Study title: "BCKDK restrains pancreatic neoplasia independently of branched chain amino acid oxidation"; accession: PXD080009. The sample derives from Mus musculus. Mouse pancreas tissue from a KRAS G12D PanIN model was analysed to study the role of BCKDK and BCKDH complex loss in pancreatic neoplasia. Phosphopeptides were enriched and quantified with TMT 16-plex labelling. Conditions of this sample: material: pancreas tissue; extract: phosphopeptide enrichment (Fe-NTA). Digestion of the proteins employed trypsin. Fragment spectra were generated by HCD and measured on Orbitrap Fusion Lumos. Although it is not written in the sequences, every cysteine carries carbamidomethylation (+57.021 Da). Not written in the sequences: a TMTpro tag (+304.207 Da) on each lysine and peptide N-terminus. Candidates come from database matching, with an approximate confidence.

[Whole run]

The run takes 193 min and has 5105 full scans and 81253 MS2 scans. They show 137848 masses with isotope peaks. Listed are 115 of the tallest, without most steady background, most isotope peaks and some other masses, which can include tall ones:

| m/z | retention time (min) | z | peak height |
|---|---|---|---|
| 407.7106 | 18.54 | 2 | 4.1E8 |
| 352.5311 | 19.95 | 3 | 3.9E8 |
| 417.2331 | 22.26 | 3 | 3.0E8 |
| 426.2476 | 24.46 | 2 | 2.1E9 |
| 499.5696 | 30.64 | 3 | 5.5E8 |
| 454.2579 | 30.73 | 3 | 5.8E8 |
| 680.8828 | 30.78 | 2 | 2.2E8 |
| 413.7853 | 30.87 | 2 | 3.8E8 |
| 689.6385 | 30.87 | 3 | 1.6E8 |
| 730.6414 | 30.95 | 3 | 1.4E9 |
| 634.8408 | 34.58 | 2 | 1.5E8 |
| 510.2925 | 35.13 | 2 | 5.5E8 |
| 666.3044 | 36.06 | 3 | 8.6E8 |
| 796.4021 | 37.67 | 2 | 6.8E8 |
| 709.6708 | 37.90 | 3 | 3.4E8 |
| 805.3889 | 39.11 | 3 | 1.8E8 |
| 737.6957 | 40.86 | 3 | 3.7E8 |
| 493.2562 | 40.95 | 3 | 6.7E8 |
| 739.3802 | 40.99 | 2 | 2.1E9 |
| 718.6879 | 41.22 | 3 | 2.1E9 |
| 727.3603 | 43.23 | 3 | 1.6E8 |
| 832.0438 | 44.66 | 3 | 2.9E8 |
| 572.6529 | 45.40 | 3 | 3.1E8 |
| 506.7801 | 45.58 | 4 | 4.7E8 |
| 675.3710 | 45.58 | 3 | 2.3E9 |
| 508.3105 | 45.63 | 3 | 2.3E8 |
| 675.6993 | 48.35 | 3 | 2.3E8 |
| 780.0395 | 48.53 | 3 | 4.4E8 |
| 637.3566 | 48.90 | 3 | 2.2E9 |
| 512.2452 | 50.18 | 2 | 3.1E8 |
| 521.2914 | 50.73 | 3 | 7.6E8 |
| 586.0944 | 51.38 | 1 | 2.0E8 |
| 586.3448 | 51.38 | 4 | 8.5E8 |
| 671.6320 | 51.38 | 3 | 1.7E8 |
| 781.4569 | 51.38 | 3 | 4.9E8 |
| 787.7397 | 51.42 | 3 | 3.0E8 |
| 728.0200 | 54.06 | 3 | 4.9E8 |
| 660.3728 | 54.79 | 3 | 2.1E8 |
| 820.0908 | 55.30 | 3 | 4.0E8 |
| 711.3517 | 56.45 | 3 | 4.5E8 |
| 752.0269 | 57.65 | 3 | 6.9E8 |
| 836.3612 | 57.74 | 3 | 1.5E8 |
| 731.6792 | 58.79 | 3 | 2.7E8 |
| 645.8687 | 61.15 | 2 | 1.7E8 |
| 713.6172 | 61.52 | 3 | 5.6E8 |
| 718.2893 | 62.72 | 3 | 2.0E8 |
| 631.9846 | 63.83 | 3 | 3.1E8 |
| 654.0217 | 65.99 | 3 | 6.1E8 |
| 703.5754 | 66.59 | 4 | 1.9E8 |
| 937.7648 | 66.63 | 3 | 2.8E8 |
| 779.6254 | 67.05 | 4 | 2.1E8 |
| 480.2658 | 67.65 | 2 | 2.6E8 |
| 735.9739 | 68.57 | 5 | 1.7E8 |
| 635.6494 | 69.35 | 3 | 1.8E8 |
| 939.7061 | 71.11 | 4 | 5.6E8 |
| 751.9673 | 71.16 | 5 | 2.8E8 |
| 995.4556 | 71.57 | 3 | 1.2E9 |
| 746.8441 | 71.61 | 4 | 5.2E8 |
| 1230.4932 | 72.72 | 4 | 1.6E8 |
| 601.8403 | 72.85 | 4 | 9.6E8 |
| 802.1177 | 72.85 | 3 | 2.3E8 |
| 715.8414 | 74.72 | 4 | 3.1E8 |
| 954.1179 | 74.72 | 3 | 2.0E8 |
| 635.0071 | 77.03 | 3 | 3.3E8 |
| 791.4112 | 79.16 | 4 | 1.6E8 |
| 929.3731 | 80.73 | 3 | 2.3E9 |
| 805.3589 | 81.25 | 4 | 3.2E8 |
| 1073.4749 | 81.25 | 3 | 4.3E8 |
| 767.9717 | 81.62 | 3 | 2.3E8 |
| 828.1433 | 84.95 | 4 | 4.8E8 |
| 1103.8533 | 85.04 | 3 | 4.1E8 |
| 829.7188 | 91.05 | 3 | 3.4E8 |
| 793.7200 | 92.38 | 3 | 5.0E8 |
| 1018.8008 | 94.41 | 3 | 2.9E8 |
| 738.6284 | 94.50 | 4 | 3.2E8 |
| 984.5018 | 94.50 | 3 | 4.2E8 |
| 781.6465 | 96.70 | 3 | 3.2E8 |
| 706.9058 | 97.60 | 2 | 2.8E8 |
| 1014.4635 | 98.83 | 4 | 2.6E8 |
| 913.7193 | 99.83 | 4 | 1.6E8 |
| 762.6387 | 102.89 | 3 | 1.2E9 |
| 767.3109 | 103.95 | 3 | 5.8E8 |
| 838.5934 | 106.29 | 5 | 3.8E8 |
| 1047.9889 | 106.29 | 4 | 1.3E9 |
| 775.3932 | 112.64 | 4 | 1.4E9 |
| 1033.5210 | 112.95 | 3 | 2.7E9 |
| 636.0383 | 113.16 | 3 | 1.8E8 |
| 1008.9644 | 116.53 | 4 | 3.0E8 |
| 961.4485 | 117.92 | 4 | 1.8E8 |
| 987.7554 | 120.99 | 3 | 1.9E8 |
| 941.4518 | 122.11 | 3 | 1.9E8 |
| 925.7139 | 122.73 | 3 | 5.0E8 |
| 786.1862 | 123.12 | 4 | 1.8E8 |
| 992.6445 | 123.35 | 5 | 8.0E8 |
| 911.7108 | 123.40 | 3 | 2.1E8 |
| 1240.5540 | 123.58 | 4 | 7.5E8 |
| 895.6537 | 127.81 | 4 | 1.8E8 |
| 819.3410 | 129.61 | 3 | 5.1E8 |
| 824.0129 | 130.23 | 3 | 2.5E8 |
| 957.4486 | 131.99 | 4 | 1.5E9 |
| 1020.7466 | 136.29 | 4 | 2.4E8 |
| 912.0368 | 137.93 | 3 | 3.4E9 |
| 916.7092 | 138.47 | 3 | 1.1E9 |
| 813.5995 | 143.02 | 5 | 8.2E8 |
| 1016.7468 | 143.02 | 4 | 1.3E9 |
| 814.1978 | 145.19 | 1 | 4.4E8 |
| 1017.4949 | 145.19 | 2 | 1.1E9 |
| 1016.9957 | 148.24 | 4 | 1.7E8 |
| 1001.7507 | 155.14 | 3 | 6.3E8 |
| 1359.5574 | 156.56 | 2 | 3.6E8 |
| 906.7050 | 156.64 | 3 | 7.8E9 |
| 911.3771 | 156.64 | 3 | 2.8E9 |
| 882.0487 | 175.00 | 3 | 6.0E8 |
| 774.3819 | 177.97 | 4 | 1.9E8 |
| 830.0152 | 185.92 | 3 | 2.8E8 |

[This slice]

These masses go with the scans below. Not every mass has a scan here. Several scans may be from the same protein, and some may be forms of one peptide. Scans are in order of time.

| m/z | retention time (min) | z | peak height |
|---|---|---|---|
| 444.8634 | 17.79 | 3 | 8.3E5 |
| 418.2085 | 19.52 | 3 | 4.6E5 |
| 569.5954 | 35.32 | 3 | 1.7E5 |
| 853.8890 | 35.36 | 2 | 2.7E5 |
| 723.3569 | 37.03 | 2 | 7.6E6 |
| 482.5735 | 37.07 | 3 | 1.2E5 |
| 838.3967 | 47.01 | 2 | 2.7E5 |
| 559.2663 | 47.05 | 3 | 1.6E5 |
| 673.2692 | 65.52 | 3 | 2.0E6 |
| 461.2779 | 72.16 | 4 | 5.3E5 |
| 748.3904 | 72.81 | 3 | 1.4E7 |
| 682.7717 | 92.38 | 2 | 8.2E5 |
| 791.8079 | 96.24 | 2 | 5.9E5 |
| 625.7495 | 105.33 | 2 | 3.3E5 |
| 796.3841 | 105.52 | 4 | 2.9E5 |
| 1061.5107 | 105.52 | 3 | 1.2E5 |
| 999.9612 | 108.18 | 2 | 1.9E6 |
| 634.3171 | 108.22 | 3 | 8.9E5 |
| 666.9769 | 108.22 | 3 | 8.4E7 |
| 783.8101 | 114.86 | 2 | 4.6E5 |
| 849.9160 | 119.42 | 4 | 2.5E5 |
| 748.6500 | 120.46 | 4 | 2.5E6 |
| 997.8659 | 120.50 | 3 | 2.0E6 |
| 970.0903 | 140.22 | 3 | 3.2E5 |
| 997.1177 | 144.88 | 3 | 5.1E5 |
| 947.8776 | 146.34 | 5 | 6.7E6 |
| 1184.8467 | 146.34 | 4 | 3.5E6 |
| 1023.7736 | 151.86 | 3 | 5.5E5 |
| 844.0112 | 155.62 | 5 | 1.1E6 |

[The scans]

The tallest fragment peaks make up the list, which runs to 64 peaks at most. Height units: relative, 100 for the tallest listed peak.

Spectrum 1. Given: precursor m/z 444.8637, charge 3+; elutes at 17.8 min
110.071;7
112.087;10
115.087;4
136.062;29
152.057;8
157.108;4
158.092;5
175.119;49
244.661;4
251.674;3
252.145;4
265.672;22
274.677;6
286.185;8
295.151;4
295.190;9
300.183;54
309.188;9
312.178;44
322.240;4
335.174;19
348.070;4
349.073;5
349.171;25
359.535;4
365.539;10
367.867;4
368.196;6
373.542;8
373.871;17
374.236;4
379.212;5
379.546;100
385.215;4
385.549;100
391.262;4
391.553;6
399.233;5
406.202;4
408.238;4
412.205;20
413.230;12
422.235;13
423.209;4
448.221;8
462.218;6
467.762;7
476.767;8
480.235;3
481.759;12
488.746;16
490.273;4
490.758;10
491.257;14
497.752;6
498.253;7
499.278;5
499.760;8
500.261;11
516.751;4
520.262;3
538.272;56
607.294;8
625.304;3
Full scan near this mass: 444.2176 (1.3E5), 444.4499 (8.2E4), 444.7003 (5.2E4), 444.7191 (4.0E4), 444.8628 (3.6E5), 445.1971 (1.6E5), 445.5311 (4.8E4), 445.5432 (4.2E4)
Hits:
#1 S(+79.97)RS(+79.97)PEHR (confident)
Peaks accounted for: 175.119 y1 | 312.178 y2 | 538.272 y4 | 157.108 y1-H2O | 158.092 y1-NH3 | 295.151 y2-NH3 | 423.209 y3-H2O | 520.262 y4-H2O | 607.294 y5-H3PO4 | 265.672 b2-H3PO4^2+ | 349.171 b3-H3PO4^2+ | 462.218 b5-H3PO4^2+ | 412.205 prec-H3PO4^3+ | 110.071 Imm-H | 112.087 Imm-R-NH3

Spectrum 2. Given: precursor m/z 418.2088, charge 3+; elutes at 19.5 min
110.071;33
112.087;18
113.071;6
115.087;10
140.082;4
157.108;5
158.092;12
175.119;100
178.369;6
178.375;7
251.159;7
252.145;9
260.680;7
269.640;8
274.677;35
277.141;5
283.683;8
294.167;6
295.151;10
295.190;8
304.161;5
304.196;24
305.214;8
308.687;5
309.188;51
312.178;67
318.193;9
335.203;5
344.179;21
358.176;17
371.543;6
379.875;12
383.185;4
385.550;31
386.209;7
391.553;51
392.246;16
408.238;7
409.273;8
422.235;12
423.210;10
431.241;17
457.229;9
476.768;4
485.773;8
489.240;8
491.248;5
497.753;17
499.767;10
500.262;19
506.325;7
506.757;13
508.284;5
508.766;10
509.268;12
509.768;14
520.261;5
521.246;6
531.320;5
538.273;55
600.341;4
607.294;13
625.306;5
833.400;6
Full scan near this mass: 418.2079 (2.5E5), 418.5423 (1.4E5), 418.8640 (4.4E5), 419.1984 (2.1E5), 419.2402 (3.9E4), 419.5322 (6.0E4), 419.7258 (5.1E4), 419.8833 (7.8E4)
Compared with scan 1, the neutral mass is about 79.96 Da lighter. Recurring here: that scan's y1, y2 and y4.
Hits:
#1 SRS(+79.97)PEHR (confident)
Peaks accounted for: 175.119 y1 | 312.178 y2 | 538.273 y4 | 269.640 y4^2+ | 392.246 b1 | 274.677 b2^2+ | 358.176 b3^2+ | 157.108 y1-H2O | 158.092 y1-NH3 | 294.167 y2-H2O | 295.151 y2-NH3 | 423.210 y3-H2O | 520.261 y4-H2O | 521.246 y4-NH3 | 607.294 y5-H3PO4 | 531.320 b2-NH3 | 309.188 b3-H3PO4^2+ | 422.235 b5-H3PO4^2+ | 385.550 prec-H3PO4^3+ | 110.071 Imm-H | 112.087 Imm-R-NH3 | 305.214 tag ion

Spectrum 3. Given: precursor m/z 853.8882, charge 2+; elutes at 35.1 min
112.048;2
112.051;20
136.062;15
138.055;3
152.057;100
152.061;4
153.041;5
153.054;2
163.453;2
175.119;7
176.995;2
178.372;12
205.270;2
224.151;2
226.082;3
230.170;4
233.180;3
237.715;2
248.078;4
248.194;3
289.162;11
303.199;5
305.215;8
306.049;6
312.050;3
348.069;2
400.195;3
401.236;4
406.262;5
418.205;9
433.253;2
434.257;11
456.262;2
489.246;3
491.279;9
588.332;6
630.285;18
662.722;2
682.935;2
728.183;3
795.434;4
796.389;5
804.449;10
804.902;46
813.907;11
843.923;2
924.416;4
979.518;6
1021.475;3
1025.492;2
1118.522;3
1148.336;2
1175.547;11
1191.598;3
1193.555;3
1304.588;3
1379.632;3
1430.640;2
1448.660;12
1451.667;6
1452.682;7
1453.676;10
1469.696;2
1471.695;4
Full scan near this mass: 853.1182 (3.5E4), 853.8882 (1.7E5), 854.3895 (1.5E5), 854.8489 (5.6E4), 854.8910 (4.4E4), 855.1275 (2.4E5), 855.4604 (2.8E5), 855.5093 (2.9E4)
Hits:
#1 EGPPPQS(+79.97)PDENR (confident)
Peaks accounted for: 175.119 y1 | 289.162 y2 | 418.205 y3 | 630.285 y5 | 434.257 b1 | 491.279 b2 | 588.332 b3 | 400.195 y3-H2O | 924.416 y8-H3PO4 | 1021.475 y9-H3PO4 | 1118.522 y10-H3PO4 | 1175.547 y11-H3PO4 | 979.518 b7-H3PO4 | 1191.598 b9-H3PO4 | 406.262 a1 | 804.902 prec-H3PO4^2+ | 305.215 tag ion

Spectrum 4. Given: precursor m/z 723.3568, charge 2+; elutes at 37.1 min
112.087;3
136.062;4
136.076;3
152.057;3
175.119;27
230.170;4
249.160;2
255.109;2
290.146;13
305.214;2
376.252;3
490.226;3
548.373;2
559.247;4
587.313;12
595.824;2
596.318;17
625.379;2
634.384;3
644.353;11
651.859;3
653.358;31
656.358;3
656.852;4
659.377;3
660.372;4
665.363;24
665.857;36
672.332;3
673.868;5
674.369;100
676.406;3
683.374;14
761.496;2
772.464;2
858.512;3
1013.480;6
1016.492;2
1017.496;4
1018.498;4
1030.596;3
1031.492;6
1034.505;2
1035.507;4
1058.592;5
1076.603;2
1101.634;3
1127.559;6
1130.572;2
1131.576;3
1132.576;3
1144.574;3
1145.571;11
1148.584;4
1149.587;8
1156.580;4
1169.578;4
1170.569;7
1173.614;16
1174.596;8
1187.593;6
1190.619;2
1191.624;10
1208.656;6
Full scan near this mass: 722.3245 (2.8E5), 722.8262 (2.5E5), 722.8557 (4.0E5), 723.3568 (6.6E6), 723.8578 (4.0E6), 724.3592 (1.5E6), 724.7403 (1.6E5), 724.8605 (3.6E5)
Hits:
#1 AGSRLS(+79.97)AEDR (confident)
Peaks accounted for: 175.119 y1 | 290.146 y2 | 490.226 y4 | 376.252 b1 | 676.406 b4 | 559.247 y5-H3PO4 | 672.332 y6-H3PO4 | 659.377 b4-NH3 | 772.464 b5-NH3 | 858.512 b6-H3PO4 | 1058.592 b8-H3PO4 | 1173.614 b9-H3PO4 | 587.313 b9-H3PO4^2+ | 674.369 prec-H3PO4^2+ | 112.087 Imm-R-NH3 | 305.214 tag ion

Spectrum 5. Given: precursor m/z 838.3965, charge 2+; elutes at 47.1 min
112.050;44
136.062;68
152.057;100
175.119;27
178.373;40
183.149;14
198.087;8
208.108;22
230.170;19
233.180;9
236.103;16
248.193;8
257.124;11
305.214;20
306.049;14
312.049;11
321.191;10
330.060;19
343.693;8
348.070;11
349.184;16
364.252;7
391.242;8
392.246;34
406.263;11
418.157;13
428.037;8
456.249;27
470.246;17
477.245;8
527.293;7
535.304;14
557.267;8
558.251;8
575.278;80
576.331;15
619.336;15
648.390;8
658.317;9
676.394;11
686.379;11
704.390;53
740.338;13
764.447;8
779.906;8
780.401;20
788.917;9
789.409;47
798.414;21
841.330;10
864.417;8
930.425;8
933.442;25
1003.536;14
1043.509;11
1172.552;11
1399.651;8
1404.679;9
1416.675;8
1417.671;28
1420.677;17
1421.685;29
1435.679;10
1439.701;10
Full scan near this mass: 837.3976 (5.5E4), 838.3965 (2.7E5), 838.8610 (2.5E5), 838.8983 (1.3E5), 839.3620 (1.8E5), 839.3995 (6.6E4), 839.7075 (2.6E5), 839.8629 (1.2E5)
Hits:
#1 TELGSQT(+79.97)PESSR (fairly confident)
#2 TELGS(+79.97)QTPESSR (doubtful)
These differ only in where the modification sits.
Fragments explained for the leading candidate: 175.119 y1 | 349.184 y3 | 575.278 y5 | 406.263 b1 | 535.304 b2 | 648.390 b3 | 557.267 y5-H2O | 558.251 y5-NH3 | 658.317 y6-H3PO4 | 930.425 y9-H3PO4 | 1043.509 y10-H3PO4 | 1172.552 y11-H3PO4 | 1003.536 b7-H3PO4 | 789.409 prec-H3PO4^2+ | 305.214 tag ion

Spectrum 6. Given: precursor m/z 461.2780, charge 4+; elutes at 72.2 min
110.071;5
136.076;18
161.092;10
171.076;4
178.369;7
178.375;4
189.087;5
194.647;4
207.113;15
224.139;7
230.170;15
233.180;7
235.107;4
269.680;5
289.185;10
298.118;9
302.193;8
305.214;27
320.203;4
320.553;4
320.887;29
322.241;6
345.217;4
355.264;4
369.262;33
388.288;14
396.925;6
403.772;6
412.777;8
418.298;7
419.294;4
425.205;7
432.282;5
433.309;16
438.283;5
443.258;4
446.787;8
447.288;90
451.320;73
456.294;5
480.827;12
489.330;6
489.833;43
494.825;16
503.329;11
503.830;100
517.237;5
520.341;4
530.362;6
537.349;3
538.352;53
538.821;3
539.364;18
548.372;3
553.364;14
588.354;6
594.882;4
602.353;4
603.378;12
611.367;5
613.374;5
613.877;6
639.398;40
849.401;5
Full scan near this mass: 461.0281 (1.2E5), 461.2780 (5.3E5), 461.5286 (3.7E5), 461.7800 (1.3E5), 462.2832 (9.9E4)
Hits:
#1 KSS(+79.97)LVTSK (tentative)
#2 KS(+79.97)SLVTSK (tentative)
These differ only in where the modification sits.
Fragments explained for the leading candidate: 451.320 y1 | 538.352 y2 | 269.680 y2^2+ | 639.398 y3 | 320.203 y3^2+ | 369.262 b1^2+ | 412.777 b2^2+ | 602.353 b5^2+ | 433.309 y1-H2O | 520.341 y2-H2O | 403.772 b2-H2O^2+ | 447.288 b3-H3PO4^2+ | 503.830 b4-H3PO4^2+ | 553.364 b5-H3PO4^2+ | 161.092 int. TS-CO | 171.076 int. TS-H2O | 189.087 int. TS | 305.214 tag ion

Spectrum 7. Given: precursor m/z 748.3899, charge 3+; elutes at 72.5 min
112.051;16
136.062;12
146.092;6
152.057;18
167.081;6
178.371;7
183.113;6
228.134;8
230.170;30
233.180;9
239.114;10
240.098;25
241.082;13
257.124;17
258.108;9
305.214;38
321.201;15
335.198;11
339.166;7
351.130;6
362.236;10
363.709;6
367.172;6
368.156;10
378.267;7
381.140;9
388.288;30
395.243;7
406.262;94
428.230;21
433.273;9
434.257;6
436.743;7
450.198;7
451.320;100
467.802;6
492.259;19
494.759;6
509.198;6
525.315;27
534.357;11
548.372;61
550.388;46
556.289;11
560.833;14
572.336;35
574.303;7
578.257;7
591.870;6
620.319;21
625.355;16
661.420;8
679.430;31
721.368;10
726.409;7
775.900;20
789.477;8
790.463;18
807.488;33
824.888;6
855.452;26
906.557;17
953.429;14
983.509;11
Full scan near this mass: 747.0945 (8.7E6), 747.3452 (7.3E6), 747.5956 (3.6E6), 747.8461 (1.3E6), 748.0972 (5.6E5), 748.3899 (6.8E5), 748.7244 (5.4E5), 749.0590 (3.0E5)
Hits:
#1 TPS(+79.97)PGEQQQVQEVK (confident)
Peaks accounted for: 451.320 y1 | 550.388 y2 | 679.430 y3 | 807.488 y4 | 906.557 y5 | 406.262 b1 | 953.429 b6 | 661.420 y3-H2O | 789.477 y4-H2O | 790.463 y4-NH3 | 395.243 y4-H2O^2+ | 572.336 b3-H3PO4 | 726.409 b5-H3PO4 | 855.452 b6-H3PO4 | 983.509 b7-H3PO4 | 378.267 a1 | 228.134 int. QV | 240.098 int. EQ-H2O | 257.124 int. QQ | 258.108 int. EQ | 305.214 tag ion

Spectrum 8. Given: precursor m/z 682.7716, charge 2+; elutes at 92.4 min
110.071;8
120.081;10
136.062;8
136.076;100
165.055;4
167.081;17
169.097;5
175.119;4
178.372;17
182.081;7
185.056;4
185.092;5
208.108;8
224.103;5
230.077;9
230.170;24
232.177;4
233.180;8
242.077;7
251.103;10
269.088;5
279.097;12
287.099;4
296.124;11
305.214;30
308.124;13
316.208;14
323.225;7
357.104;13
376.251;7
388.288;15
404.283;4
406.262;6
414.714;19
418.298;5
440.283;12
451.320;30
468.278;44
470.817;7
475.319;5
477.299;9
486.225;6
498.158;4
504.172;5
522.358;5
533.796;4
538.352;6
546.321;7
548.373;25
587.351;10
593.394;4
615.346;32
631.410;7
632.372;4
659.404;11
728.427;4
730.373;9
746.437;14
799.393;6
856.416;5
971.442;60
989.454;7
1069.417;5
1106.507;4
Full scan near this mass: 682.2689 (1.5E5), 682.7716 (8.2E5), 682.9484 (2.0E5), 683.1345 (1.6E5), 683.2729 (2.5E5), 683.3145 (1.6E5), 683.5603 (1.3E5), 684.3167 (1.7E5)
Hits:
#1 YFDS(+79.97)GDYN (confident)
Peaks accounted for: 296.124 y2 | 468.278 b1 | 615.346 b2 | 730.373 b3 | 1069.417 b6 | 279.097 y2-NH3 | 799.393 b4-H3PO4 | 856.416 b5-H3PO4 | 971.442 b6-H3PO4 | 440.283 a1 | 587.351 a2 | 120.081 Imm-F | 136.076 Imm-Y | 305.214 tag ion

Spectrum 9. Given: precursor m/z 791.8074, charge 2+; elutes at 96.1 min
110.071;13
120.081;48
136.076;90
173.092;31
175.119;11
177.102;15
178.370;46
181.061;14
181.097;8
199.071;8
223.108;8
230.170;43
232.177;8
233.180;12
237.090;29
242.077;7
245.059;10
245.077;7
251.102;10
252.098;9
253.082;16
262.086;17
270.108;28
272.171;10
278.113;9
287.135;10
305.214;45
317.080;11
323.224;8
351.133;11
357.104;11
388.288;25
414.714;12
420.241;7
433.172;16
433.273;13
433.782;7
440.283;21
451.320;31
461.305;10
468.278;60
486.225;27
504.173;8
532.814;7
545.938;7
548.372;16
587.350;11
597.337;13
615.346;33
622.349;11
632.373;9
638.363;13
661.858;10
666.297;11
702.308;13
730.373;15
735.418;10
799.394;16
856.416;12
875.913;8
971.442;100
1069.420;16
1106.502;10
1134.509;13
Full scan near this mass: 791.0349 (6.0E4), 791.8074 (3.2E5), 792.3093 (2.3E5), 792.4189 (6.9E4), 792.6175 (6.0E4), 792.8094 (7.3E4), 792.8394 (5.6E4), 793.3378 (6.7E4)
Against scan 8, the neutral mass is about 218.07 Da heavier. The peaks in common include that scan's b1, b2, b3 and b6.
Hits:
#1 YFDS(+79.97)GDYNM(+15.99)A (confident)
Peaks accounted for: 237.090 y2 | 351.133 y3 | 468.278 b1 | 615.346 b2 | 730.373 b3 | 1069.420 b6 | 173.092 y2-CH4SO | 287.135 y3-CH4SO | 597.337 b2-H2O | 799.394 b4-H3PO4 | 856.416 b5-H3PO4 | 971.442 b6-H3PO4 | 1134.509 b7-H3PO4 | 440.283 a1 | 587.350 a2 | 262.086 int. NM(+15.99) | 278.113 int. YN | 120.081 Imm-F | 136.076 Imm-Y | 305.214 tag ion

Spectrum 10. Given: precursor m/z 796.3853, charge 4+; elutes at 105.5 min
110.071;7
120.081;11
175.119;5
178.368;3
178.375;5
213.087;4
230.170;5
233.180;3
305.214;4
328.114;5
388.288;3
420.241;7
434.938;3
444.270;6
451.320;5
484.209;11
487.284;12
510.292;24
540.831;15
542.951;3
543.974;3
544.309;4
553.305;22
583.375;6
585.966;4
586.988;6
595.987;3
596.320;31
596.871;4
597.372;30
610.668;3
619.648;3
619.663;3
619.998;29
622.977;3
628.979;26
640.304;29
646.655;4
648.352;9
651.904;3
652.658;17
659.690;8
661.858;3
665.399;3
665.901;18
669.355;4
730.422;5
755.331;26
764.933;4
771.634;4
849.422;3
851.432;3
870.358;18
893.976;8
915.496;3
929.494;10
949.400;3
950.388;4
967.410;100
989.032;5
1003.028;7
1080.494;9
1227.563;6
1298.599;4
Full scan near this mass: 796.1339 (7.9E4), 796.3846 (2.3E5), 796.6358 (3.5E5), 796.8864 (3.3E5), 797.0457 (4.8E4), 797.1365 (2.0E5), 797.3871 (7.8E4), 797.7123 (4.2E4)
Hits:
#1 DIDKLHES(+79.97)EEAFIPDDSSQYR (confident)
Peaks accounted for: 175.119 y1 | 640.304 y5 | 755.331 y6 | 870.358 y7 | 967.410 y8 | 484.209 y8^2+ | 1080.494 y9 | 1227.563 y10 | 1298.599 y11 | 420.241 b1 | 648.352 b3 | 540.831 b4^2+ | 597.372 b5^2+ | 665.901 b6^2+ | 444.270 b6^3+ | 730.422 b7^2+ | 487.284 b7^3+ | 542.951 b8^3+ | 585.966 b9^3+ | 628.979 b10^3+ | 652.658 b11^3+ | 949.400 y8-H2O | 950.388 y8-NH3 | 764.933 b8-H3PO4^2+ | 893.976 b10-H3PO4^2+ | 929.494 b11-H3PO4^2+ | 1003.028 b12-H3PO4^2+ | 213.087 int. PD | 328.114 int. PDD | 110.071 Imm-H | 120.081 Imm-F | 305.214 tag ion

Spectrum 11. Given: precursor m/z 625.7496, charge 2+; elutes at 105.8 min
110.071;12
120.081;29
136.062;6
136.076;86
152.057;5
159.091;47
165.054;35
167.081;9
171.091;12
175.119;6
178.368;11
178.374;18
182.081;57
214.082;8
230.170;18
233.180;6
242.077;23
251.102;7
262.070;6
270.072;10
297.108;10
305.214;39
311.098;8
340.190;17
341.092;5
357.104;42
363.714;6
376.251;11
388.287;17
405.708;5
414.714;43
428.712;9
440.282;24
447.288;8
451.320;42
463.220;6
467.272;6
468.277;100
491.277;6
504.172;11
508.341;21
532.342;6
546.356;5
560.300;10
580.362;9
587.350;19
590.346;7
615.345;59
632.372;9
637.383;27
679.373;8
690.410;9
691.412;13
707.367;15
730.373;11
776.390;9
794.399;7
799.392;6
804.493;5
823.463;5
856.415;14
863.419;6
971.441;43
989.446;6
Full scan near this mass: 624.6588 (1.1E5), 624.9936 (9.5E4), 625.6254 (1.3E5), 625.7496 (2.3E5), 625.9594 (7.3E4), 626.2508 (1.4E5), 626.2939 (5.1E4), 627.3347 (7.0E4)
Against scan 8, the neutral mass is about 114.04 Da lighter. Shared peaks include scan 8's b1, b2 and b3. Moved by the same mass: scan 8's y2 to 182.081 (y1 here).
Hits:
#1 YFDS(+79.97)GDY (confident)
Peaks accounted for: 182.081 y1 | 297.108 y2 | 468.277 b1 | 615.345 b2 | 730.373 b3 | 799.392 b4-H3PO4 | 856.415 b5-H3PO4 | 971.441 b6-H3PO4 | 440.282 a1 | 587.350 a2 | 120.081 Imm-F | 136.076 Imm-Y | 305.214 tag ion

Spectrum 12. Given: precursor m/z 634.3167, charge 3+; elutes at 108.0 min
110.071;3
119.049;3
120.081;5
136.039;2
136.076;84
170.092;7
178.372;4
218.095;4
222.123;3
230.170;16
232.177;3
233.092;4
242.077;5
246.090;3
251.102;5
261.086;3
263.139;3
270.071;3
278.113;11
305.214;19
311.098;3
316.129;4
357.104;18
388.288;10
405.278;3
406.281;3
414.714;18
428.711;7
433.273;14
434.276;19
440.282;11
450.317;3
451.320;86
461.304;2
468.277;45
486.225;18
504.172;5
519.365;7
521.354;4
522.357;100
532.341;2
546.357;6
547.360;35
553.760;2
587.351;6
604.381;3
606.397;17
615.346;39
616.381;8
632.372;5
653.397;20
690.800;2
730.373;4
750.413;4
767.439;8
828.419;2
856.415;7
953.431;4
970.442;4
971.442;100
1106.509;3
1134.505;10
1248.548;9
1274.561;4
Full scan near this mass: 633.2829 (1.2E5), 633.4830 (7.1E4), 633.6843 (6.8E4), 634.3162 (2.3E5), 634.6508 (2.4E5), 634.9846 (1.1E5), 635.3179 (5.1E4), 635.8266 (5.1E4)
Relative to scan 8, this peptide measures about 536.40 Da heavier. The peaks in common include that scan's b1, b2 and b3.
Hits:
#1 YFDS(-18.01)GDYNMAK (fairly confident)
Peaks accounted for: 451.320 y1 | 522.357 y2 | 653.397 y3 | 767.439 y4 | 468.277 b1 | 615.346 b2 | 730.373 b3 | 856.415 b5 | 971.442 b6 | 1134.505 b7 | 1248.548 b8 | 750.413 y4-NH3 | 953.431 b6-H2O | 440.282 a1 | 587.351 a2 | 828.419 a5 | 1106.509 a7 | 218.095 int. NM-CO | 242.077 int. DS(-18.01)G | 246.090 int. NM | 278.113 int. YN | 357.104 int. DS(-18.01)GD | 120.081 Imm-F | 136.076 Imm-Y | 305.214 tag ion

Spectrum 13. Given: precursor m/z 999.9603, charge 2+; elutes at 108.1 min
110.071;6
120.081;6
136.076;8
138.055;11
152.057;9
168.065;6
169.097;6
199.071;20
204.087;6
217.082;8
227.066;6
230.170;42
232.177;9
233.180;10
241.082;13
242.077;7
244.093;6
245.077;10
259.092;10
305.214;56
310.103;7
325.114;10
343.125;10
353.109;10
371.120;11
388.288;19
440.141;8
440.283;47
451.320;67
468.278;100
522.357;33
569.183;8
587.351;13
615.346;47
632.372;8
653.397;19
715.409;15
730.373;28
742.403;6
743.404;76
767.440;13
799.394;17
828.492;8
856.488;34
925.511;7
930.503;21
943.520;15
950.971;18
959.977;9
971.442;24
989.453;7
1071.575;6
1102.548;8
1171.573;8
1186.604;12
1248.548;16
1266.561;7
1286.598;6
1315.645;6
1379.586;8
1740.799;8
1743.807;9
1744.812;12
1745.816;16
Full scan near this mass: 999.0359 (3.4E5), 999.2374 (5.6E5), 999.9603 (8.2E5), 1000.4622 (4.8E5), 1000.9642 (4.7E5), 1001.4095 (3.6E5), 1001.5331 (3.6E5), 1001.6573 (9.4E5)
Compared with scan 8, the neutral mass is about 634.38 Da heavier. Recurring here: scan 8's b1, b2 and b3. Moved by the same mass: scan 8's y2 to 930.503 (y5 here).
Hits:
#1 YFDS(+79.97)GDYNMAK (confident)
Peaks accounted for: 451.320 y1 | 522.357 y2 | 653.397 y3 | 767.440 y4 | 930.503 y5 | 1102.548 y7 | 468.278 b1 | 615.346 b2 | 730.373 b3 | 1171.573 y8-H3PO4 | 1286.598 y9-H3PO4 | 799.394 b4-H3PO4 | 971.442 b6-H3PO4 | 1248.548 b8-H3PO4 | 1379.586 b9-H3PO4 | 440.283 a1 | 587.351 a2 | 950.971 prec-H3PO4^2+ | 120.081 Imm-F | 136.076 Imm-Y | 305.214 tag ion

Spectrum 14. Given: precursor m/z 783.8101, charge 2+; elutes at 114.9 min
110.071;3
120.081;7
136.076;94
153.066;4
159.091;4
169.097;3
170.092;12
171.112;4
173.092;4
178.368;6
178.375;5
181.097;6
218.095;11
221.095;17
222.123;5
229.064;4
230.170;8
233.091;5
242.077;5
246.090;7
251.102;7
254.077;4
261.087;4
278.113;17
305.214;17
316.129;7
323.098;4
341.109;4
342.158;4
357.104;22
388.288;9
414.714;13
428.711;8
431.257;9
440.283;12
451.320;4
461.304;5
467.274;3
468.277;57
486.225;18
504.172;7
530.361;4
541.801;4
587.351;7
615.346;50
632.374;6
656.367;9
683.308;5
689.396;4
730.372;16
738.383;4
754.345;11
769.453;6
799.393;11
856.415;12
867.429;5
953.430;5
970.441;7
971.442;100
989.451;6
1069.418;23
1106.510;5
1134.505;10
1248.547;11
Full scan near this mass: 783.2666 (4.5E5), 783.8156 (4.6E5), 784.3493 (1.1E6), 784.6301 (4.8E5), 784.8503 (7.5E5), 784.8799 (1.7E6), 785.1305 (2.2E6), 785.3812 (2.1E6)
Relative to scan 9, the neutral mass is about 15.99 Da lighter. Recurring here: scan 9's b1, b2, b3 and b6. Shifted by that mass: that scan's y2 to 221.095.
Hits:
#1 YFDS(+79.97)GDYNMA (confident)
Peaks accounted for: 221.095 y2 | 468.277 b1 | 615.346 b2 | 730.372 b3 | 1069.418 b6 | 799.393 b4-H3PO4 | 856.415 b5-H3PO4 | 971.442 b6-H3PO4 | 1134.505 b7-H3PO4 | 1248.547 b8-H3PO4 | 440.283 a1 | 587.351 a2 | 218.095 int. NM-CO | 246.090 int. NM | 278.113 int. YN | 120.081 Imm-F | 136.076 Imm-Y | 305.214 tag ion

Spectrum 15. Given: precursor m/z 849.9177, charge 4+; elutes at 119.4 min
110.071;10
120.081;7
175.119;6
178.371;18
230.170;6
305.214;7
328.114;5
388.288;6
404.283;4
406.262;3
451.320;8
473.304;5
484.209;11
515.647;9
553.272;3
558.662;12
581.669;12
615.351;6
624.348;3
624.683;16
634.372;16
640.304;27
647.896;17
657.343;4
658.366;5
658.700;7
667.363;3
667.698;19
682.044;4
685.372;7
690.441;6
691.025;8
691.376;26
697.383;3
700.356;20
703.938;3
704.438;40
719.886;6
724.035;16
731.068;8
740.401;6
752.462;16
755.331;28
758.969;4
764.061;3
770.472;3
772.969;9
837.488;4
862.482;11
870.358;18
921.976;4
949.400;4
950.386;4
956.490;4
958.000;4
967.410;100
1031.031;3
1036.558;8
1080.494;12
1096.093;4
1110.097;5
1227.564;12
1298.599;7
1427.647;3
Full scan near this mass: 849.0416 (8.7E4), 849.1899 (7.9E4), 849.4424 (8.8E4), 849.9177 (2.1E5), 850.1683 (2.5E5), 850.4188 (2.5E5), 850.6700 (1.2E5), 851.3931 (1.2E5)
Against scan 10, this peptide measures about 214.13 Da heavier. Shared peaks include that scan's y5, y6, y7, y8, y8^2+, y9, y10 and y11. Moved by the same mass, divided by the ion's charge: that scan's b1 to 634.372 (b3 here), b3 to 862.482 (b5 here), b4^2+ to 647.896 (b6^2+ here), b5^2+ to 704.438 (b7^2+ here), b6^2+ to 772.969 (b8^2+ here).
Hits:
#1 TLDIDKLHES(+79.97)EEAFIPDDSSQYR (confident)
Peaks accounted for: 175.119 y1 | 553.272 y4 | 640.304 y5 | 755.331 y6 | 870.358 y7 | 967.410 y8 | 484.209 y8^2+ | 1080.494 y9 | 1227.564 y10 | 1298.599 y11 | 1427.647 y12 | 406.262 b1 | 634.372 b3 | 862.482 b5 | 647.896 b6^2+ | 704.438 b7^2+ | 772.969 b8^2+ | 515.647 b8^3+ | 837.488 b9^2+ | 558.662 b9^3+ | 657.343 b11^3+ | 700.356 b12^3+ | 724.035 b13^3+ | 949.400 y8-H2O | 950.386 y8-NH3 | 1036.558 b13-H3PO4^2+ | 1110.097 b14-H3PO4^2+ | 328.114 int. PDD | 110.071 Imm-H | 120.081 Imm-F | 305.214 tag ion

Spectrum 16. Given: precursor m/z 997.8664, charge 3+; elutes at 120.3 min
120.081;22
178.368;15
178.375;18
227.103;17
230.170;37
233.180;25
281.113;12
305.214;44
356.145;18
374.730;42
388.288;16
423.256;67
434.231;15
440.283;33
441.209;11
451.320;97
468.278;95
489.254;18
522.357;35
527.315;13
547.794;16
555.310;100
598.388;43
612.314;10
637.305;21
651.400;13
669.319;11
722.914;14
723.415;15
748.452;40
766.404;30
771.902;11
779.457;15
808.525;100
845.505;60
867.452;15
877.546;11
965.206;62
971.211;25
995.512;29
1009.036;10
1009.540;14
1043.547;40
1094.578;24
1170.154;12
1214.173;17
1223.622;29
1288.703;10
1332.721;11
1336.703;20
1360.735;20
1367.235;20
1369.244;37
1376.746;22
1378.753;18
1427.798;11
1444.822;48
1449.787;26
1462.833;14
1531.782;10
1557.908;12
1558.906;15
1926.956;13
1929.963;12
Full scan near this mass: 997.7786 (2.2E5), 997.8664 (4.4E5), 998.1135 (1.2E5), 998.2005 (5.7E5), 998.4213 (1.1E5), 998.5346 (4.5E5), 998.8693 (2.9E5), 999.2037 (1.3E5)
Hits:
#1 YSPNTQVEILPQGRES(+79.97)PIFK (confident)
Peaks accounted for: 451.320 y1 | 598.388 y2 | 808.525 y4 | 771.902 y10^2+ | 468.278 b1 | 555.310 b2 | 766.404 b4 | 867.452 b5 | 995.512 b6 | 1094.578 b7 | 1223.622 b8 | 1336.703 b9 | 1449.787 b10 | 1009.036 b15^2+ | 877.546 y5-H3PO4 | 1444.822 y10-H3PO4 | 722.914 y10-H3PO4^2+ | 1557.908 y11-H3PO4 | 779.457 y11-H3PO4^2+ | 1170.154 y18-H3PO4^2+ | 1043.547 b16-H3PO4^2+ | 440.283 a1 | 527.315 a2 | 965.206 prec-H3PO4^3+ | 441.209 int. PNTQ | 669.319 int. PNTQVE | 120.081 Imm-F | 305.214 tag ion | 723.415 y10-H3PO4^2+ M+1 | 1009.540 b15^2+ M+1 | 1558.906 y11-H3PO4 M+1

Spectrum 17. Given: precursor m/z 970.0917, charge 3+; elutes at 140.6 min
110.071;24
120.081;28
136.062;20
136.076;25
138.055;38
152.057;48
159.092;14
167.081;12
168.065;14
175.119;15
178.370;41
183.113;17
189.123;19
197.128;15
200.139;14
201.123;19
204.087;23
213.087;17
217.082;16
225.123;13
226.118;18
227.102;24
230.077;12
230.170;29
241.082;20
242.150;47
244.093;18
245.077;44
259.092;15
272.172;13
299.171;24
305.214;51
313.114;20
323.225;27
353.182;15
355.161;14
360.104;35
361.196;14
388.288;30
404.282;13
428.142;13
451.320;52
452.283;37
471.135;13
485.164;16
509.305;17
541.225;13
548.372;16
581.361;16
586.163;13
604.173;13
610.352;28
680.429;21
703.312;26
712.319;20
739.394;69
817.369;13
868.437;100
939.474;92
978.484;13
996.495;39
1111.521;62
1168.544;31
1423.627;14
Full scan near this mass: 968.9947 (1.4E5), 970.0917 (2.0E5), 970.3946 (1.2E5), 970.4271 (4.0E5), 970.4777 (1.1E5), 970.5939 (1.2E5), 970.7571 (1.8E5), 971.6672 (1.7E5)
Hits:
#1 FGTEEAGDGAS(+79.97)DLDEDEDLQIQVA (fairly confident)
Peaks accounted for: 189.123 y2 | 452.283 b1 | 509.305 b2 | 610.352 b3 | 739.394 b4 | 868.437 b5 | 939.474 b6 | 996.495 b7 | 1111.521 b8 | 1168.544 b9 | 299.171 y3-H2O | 978.484 b7-H2O | 1423.627 b12-H3PO4 | 230.077 int. GDG | 244.093 int. AGD | 360.104 int. DED | 120.081 Imm-F | 305.214 tag ion

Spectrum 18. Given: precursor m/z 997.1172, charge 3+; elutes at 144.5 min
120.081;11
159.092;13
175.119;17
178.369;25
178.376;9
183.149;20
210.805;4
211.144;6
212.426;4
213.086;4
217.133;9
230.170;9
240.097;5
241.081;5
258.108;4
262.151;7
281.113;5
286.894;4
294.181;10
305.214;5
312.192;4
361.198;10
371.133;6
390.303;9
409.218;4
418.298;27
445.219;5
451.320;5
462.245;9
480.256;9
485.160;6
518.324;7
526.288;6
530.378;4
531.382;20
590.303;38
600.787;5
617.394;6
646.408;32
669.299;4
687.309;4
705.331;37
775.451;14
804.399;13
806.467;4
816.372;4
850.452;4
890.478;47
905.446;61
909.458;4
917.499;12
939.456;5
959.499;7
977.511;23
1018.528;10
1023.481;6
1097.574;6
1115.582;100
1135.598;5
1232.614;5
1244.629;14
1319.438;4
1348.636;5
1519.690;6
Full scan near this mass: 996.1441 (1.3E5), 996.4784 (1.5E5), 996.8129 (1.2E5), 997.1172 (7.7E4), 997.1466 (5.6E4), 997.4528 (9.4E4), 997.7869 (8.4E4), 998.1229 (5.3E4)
Hits:
#1 ILDEDSWS(+79.97)DGDQEPITVDQTWR (fairly confident)
#2 ILDEDS(+79.97)WSDGDQEPITVDQTWR (doubtful)
These differ only in where the modification sits.
Fragments explained for the leading candidate: 175.119 y1 | 361.198 y2 | 462.245 y3 | 590.303 y4 | 705.331 y5 | 804.399 y6 | 905.446 y7 | 1018.528 y8 | 1115.582 y9 | 1244.629 y10 | 418.298 b1 | 531.382 b2 | 646.408 b3 | 775.451 b4 | 890.478 b5 | 977.511 b6 | 445.219 y3-NH3 | 1097.574 y9-H2O | 959.499 b6-H2O | 1232.614 b8-H3PO4 | 1519.690 b11-H3PO4 | 390.303 a1 | 183.149 int. PI-CO | 211.144 int. PI | 240.097 int. QE-H2O | 258.108 int. QE | 294.181 int. PIT-H2O | 312.192 int. PIT | 526.288 int. PITVD | 159.092 Imm-W | 305.214 tag ion

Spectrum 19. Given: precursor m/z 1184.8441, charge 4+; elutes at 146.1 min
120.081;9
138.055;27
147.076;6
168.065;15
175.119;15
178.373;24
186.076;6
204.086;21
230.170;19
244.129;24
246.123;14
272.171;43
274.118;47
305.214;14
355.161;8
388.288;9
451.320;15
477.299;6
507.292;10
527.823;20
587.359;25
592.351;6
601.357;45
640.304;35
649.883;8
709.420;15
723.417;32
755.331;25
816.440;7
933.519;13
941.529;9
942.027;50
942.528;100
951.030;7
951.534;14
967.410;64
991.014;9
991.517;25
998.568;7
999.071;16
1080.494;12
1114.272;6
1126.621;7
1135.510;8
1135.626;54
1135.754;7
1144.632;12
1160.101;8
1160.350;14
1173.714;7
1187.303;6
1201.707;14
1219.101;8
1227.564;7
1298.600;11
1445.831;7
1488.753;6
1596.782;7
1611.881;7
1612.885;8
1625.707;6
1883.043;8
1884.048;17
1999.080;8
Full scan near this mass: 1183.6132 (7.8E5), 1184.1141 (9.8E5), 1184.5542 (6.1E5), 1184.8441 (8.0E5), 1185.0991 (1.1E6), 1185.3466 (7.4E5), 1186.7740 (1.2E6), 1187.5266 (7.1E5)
Hits:
#1 SKETFPFPTTLDIDKLHES(+79.97)EEAFIPDDSSQYR via the M+1 peak (fairly confident)
Peaks accounted for: 175.119 y1 | 640.304 y5 | 755.331 y6 | 967.410 y8 | 1080.494 y9 | 1227.564 y10 | 1298.600 y11 | 477.299 b3^2+ | 527.823 b4^2+ | 1201.707 b5 | 601.357 b5^2+ | 649.883 b6^2+ | 1445.831 b7 | 723.417 b7^2+ | 1625.707 y14-H3PO4 | 1219.101 y18-H3PO4^2+ | 1596.782 y25-H3PO4^2+ | 592.351 b5-H2O^2+ | 1173.714 a5 | 1160.101 prec-H3PO4^4+ | 120.081 Imm-F | 305.214 tag ion | 1160.350 prec-H3PO4^4+ M+1

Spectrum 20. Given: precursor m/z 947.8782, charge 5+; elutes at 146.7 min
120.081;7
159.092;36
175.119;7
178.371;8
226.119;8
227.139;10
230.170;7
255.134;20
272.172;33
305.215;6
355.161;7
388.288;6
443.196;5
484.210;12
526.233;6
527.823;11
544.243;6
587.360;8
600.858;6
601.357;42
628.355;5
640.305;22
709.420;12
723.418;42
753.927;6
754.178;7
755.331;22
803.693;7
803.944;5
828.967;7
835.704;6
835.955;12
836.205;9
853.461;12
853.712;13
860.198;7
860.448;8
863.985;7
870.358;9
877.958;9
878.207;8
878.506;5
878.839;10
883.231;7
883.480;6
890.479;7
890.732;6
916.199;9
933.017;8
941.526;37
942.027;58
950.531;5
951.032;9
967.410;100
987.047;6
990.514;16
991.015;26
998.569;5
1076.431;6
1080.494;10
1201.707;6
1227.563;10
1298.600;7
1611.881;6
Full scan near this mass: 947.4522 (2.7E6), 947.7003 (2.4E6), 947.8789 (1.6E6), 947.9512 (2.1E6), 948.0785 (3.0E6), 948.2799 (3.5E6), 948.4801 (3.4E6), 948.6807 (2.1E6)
Relative to scan 15, the neutral mass is about 1338.71 Da heavier. The peaks in common include scan 15's y5, y6, y7, y8, y8^2+, y9, y10 and y11.
Hits:
#1 SKETFPFPTTLDIDKLHES(+79.97)EEAFIPDDSSQYR (tentative)
#2 SKETFPFPTT(+79.97)LDIDKLHESEEAFIPDDSSQYR (doubtful)
#3 SKETFPFPT(+79.97)TLDIDKLHESEEAFIPDDSSQYR (doubtful)
These differ only in where the modification sits.
Fragments explained for the leading candidate: 175.119 y1 | 640.305 y5 | 755.331 y6 | 870.358 y7 | 967.410 y8 | 484.210 y8^2+ | 1080.494 y9 | 1227.563 y10 | 1298.600 y11 | 527.823 b4^2+ | 1201.707 b5 | 601.357 b5^2+ | 723.418 b7^2+ | 987.047 b12^2+ | 878.506 b15^3+ | 916.199 b16^3+ | 863.985 b10-H2O^2+ | 120.081 Imm-F | 305.215 tag ion | 878.839 b15^3+ M+1

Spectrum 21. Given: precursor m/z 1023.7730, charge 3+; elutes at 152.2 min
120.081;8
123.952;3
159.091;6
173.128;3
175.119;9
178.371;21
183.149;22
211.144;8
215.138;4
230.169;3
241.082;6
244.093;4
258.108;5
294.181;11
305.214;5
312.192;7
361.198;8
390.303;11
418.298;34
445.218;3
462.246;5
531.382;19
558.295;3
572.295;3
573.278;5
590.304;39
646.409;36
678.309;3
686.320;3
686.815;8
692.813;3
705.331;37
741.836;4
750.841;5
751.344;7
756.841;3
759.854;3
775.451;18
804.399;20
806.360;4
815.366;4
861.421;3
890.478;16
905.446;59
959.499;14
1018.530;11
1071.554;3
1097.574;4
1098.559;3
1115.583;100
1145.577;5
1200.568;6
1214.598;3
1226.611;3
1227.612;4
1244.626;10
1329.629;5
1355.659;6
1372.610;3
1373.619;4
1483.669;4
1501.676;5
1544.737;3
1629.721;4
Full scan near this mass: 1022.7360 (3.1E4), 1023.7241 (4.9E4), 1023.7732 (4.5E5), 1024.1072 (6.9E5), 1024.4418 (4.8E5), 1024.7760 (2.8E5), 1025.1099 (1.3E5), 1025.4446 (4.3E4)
Relative to scan 18, this peptide measures about 79.97 Da heavier. Shared peaks include that scan's y3, y4, y5, y6, y7, y8, y9 and y10.
Hits:
#1 ILDEDS(+79.97)WS(+79.97)DGDQEPITVDQTWR (confident)
Peaks accounted for: 175.119 y1 | 361.198 y2 | 462.246 y3 | 590.304 y4 | 705.331 y5 | 804.399 y6 | 905.446 y7 | 1018.530 y8 | 1115.583 y9 | 558.295 y9^2+ | 1244.626 y10 | 1544.737 y13 | 418.298 b1 | 531.382 b2 | 646.409 b3 | 775.451 b4 | 890.478 b5 | 445.218 y3-NH3 | 572.295 y4-H2O | 573.278 y4-NH3 | 1097.574 y9-H2O | 1098.559 y9-NH3 | 1226.611 y10-H2O | 1355.659 y11-NH3 | 959.499 b6-H3PO4 | 1145.577 b7-H3PO4 | 390.303 a1 | 183.149 int. PI-CO | 211.144 int. PI | 215.138 int. IT | 244.093 int. DQ | 258.108 int. QE | 294.181 int. PIT-H2O | 312.192 int. PIT | 159.091 Imm-W | 305.214 tag ion | 1227.612 y10-H2O M+1

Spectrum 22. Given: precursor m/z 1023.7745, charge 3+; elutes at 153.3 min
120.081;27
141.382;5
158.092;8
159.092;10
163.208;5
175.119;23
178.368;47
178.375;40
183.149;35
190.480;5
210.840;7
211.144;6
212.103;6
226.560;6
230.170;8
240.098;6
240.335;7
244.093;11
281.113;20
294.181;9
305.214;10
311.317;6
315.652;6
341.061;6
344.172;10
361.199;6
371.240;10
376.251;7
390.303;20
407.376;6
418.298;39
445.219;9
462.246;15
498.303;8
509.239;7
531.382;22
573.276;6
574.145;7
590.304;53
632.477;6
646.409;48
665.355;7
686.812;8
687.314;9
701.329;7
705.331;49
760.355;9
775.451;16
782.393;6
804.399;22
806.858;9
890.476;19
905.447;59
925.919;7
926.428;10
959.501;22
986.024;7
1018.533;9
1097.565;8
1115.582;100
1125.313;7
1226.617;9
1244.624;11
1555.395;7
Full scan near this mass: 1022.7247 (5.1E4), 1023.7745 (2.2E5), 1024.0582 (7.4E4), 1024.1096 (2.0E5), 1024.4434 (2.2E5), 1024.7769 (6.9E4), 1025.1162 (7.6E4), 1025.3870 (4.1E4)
The same precursor as scan 21. Recurring here: that scan's y3, y4, y5, y6, y7, y8, y9 and y10.
Hits:
#1 ILDEDS(+79.97)WS(+79.97)DGDQEPITVDQTWR (confident)
Peaks accounted for: 175.119 y1 | 361.199 y2 | 462.246 y3 | 590.304 y4 | 705.331 y5 | 804.399 y6 | 905.447 y7 | 1018.533 y8 | 1115.582 y9 | 1244.624 y10 | 418.298 b1 | 531.382 b2 | 646.409 b3 | 775.451 b4 | 890.476 b5 | 158.092 y1-NH3 | 344.172 y2-NH3 | 445.219 y3-NH3 | 573.276 y4-NH3 | 687.314 y5-H2O | 1097.565 y9-H2O | 1226.617 y10-H2O | 959.501 b6-H3PO4 | 390.303 a1 | 183.149 int. PI-CO | 211.144 int. PI | 244.093 int. DQ | 159.092 Imm-W | 305.214 tag ion

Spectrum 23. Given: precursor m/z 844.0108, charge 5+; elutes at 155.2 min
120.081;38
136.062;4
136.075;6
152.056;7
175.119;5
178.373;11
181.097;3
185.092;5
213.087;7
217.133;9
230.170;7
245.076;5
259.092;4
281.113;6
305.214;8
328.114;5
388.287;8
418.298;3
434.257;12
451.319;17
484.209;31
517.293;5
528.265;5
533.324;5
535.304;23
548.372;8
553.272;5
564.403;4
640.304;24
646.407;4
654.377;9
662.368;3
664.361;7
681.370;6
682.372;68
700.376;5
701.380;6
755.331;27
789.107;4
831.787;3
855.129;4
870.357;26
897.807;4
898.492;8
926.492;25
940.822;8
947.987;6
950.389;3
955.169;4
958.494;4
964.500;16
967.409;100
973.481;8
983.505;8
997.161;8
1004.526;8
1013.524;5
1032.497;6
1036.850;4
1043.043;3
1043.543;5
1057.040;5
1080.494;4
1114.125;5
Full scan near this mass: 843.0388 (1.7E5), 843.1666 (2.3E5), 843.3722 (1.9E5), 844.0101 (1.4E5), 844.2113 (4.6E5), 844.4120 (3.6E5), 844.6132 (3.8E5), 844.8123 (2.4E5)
Against scan 15, this peptide measures about 819.38 Da heavier. Shared peaks include that scan's y1, y4, y5, y6, y7, y8, y8^2+ and y9. Shifted by that mass, divided by the ion's charge: scan 15's b7^2+ to 1114.125 (b14^2+ here), b9^3+ to 831.787 (b16^3+ here), b12^3+ to 973.481 (b19^3+ here), b13^3+ to 997.161 (b20^3+ here).
Hits:
#1 ETFPFPTTLDIDKLHES(+79.97)EEAFIPDDSSQYR (leaning)
#2 ETFPFPTT(+79.97)LDIDKLHESEEAFIPDDSSQYR (doubtful)
#3 ETFPFPT(+79.97)TLDIDKLHESEEAFIPDDSSQYR (doubtful)
These differ only in where the modification sits.
Fragments explained for the leading candidate: 175.119 y1 | 553.272 y4 | 640.304 y5 | 755.331 y6 | 870.357 y7 | 967.409 y8 | 484.209 y8^2+ | 1080.494 y9 | 434.257 b1 | 535.304 b2 | 682.372 b3 | 926.492 b5 | 1114.125 b14^2+ | 831.787 b16^3+ | 973.481 b19^3+ | 997.161 b20^3+ | 950.389 y8-NH3 | 517.293 b2-H2O | 664.361 b3-H2O | 654.377 a3 | 898.492 a5 | 185.092 int. PD-CO | 213.087 int. PD | 259.092 int. EE | 328.114 int. PDD | 528.265 int. PTTLD | 120.081 Imm-F | 136.075 Imm-Y | 305.214 tag ion

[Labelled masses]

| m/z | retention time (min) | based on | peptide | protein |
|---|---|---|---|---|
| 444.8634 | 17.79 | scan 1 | S(+79.97)RS(+79.97)PEHR | Rlim |
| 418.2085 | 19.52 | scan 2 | SRS(+79.97)PEHR | Rlim |
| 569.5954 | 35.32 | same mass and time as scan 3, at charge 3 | EGPPPQS(+79.97)PDENR | Rlim |
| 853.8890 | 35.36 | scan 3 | EGPPPQS(+79.97)PDENR | Rlim |
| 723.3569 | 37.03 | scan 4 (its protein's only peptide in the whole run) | AGSRLS(+79.97)AEDR | Stx12 (rests on one peptide) |
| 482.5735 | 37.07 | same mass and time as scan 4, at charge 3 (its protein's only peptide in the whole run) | AGSRLS(+79.97)AEDR | Stx12 (rests on one peptide) |
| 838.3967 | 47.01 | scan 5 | TELGSQT(+79.97)PESSR (site uncertain) | Kansl2 |
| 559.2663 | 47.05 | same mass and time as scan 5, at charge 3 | TELGSQT(+79.97)PESSR (site uncertain) | Kansl2 |
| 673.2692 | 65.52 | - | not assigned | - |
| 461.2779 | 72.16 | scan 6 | KSS(+79.97)LVTSK (site uncertain) | Ensa |
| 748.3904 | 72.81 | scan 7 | TPS(+79.97)PGEQQQVQEVK | Small membrane A-kinase anchor protein (Q9CPS8) |
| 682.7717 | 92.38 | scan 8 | YFDS(+79.97)GDYN | Ensa (or a close relative) |
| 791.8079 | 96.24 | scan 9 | YFDS(+79.97)GDYNM(+15.99)A | Ensa (or a close relative) |
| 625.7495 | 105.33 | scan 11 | YFDS(+79.97)GDY | Ensa (or a close relative) |
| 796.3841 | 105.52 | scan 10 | DIDKLHES(+79.97)EEAFIPDDSSQYR | Small membrane A-kinase anchor protein (Q9CPS8) |
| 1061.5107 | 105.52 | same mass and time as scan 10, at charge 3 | DIDKLHES(+79.97)EEAFIPDDSSQYR | Small membrane A-kinase anchor protein (Q9CPS8) |
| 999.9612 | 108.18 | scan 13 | YFDS(+79.97)GDYNMAK | Ensa (or a close relative) |
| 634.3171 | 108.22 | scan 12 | YFDS(-18.01)GDYNMAK | Ensa (or a close relative) |
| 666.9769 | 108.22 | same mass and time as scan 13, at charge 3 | YFDS(+79.97)GDYNMAK | Ensa (or a close relative) |
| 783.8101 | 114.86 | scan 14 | YFDS(+79.97)GDYNMA | Ensa (or a close relative) |
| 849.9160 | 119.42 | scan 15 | TLDIDKLHES(+79.97)EEAFIPDDSSQYR | Small membrane A-kinase anchor protein (Q9CPS8) |
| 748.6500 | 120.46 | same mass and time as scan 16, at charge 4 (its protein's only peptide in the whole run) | YSPNTQVEILPQGRES(+79.97)PIFK | Capg (rests on one peptide) |
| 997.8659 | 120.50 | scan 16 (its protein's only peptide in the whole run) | YSPNTQVEILPQGRES(+79.97)PIFK | Capg (rests on one peptide) |
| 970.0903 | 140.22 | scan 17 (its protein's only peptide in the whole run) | FGTEEAGDGAS(+79.97)DLDEDEDLQIQVA | Ccdc102a (rests on one peptide) |
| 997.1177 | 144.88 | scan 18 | ILDEDSWS(+79.97)DGDQEPITVDQTWR (site uncertain) | Kansl2 |
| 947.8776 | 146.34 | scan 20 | SKETFPFPTTLDIDKLHES(+79.97)EEAFIPDDSSQYR (site uncertain) | Small membrane A-kinase anchor protein (Q9CPS8) |
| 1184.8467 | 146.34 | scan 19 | SKETFPFPTTLDIDKLHES(+79.97)EEAFIPDDSSQYR via the M+1 peak | Small membrane A-kinase anchor protein (Q9CPS8) |
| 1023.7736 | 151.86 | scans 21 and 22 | ILDEDS(+79.97)WS(+79.97)DGDQEPITVDQTWR | Kansl2 |
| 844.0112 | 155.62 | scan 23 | ETFPFPTTLDIDKLHES(+79.97)EEAFIPDDSSQYR (site uncertain) | Small membrane A-kinase anchor protein (Q9CPS8) |

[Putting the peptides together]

- Scans 1, 2 and 3: 2 peptides of E3 ubiquitin-protein ligase RLIM (Rlim, Q9WTV7). These scans cover residues 72-83 and 212-218 of its 600 residues.
- Scans 5, 18, 21 and 22: 2 peptides of KAT8 regulatory NSL complex subunit 2 (Kansl2, Q8BQR4). These scans cover residues 125-136 and 142-163 of its 486 residues.
- Scans 6, 8, 9, 11, 12, 13 and 14: 5 peptides of Alpha-endosulfine (Ensa, P60840). These scans cover residues 64-74 and 107-114 of its 121 residues. 4 of the peptides could also come from a close relative.
- Scans 7, 10, 15, 19, 20 and 23: 5 peptides of Small membrane A-kinase anchor protein (Q9CPS8). These scans cover residues 6-51 of its 106 residues.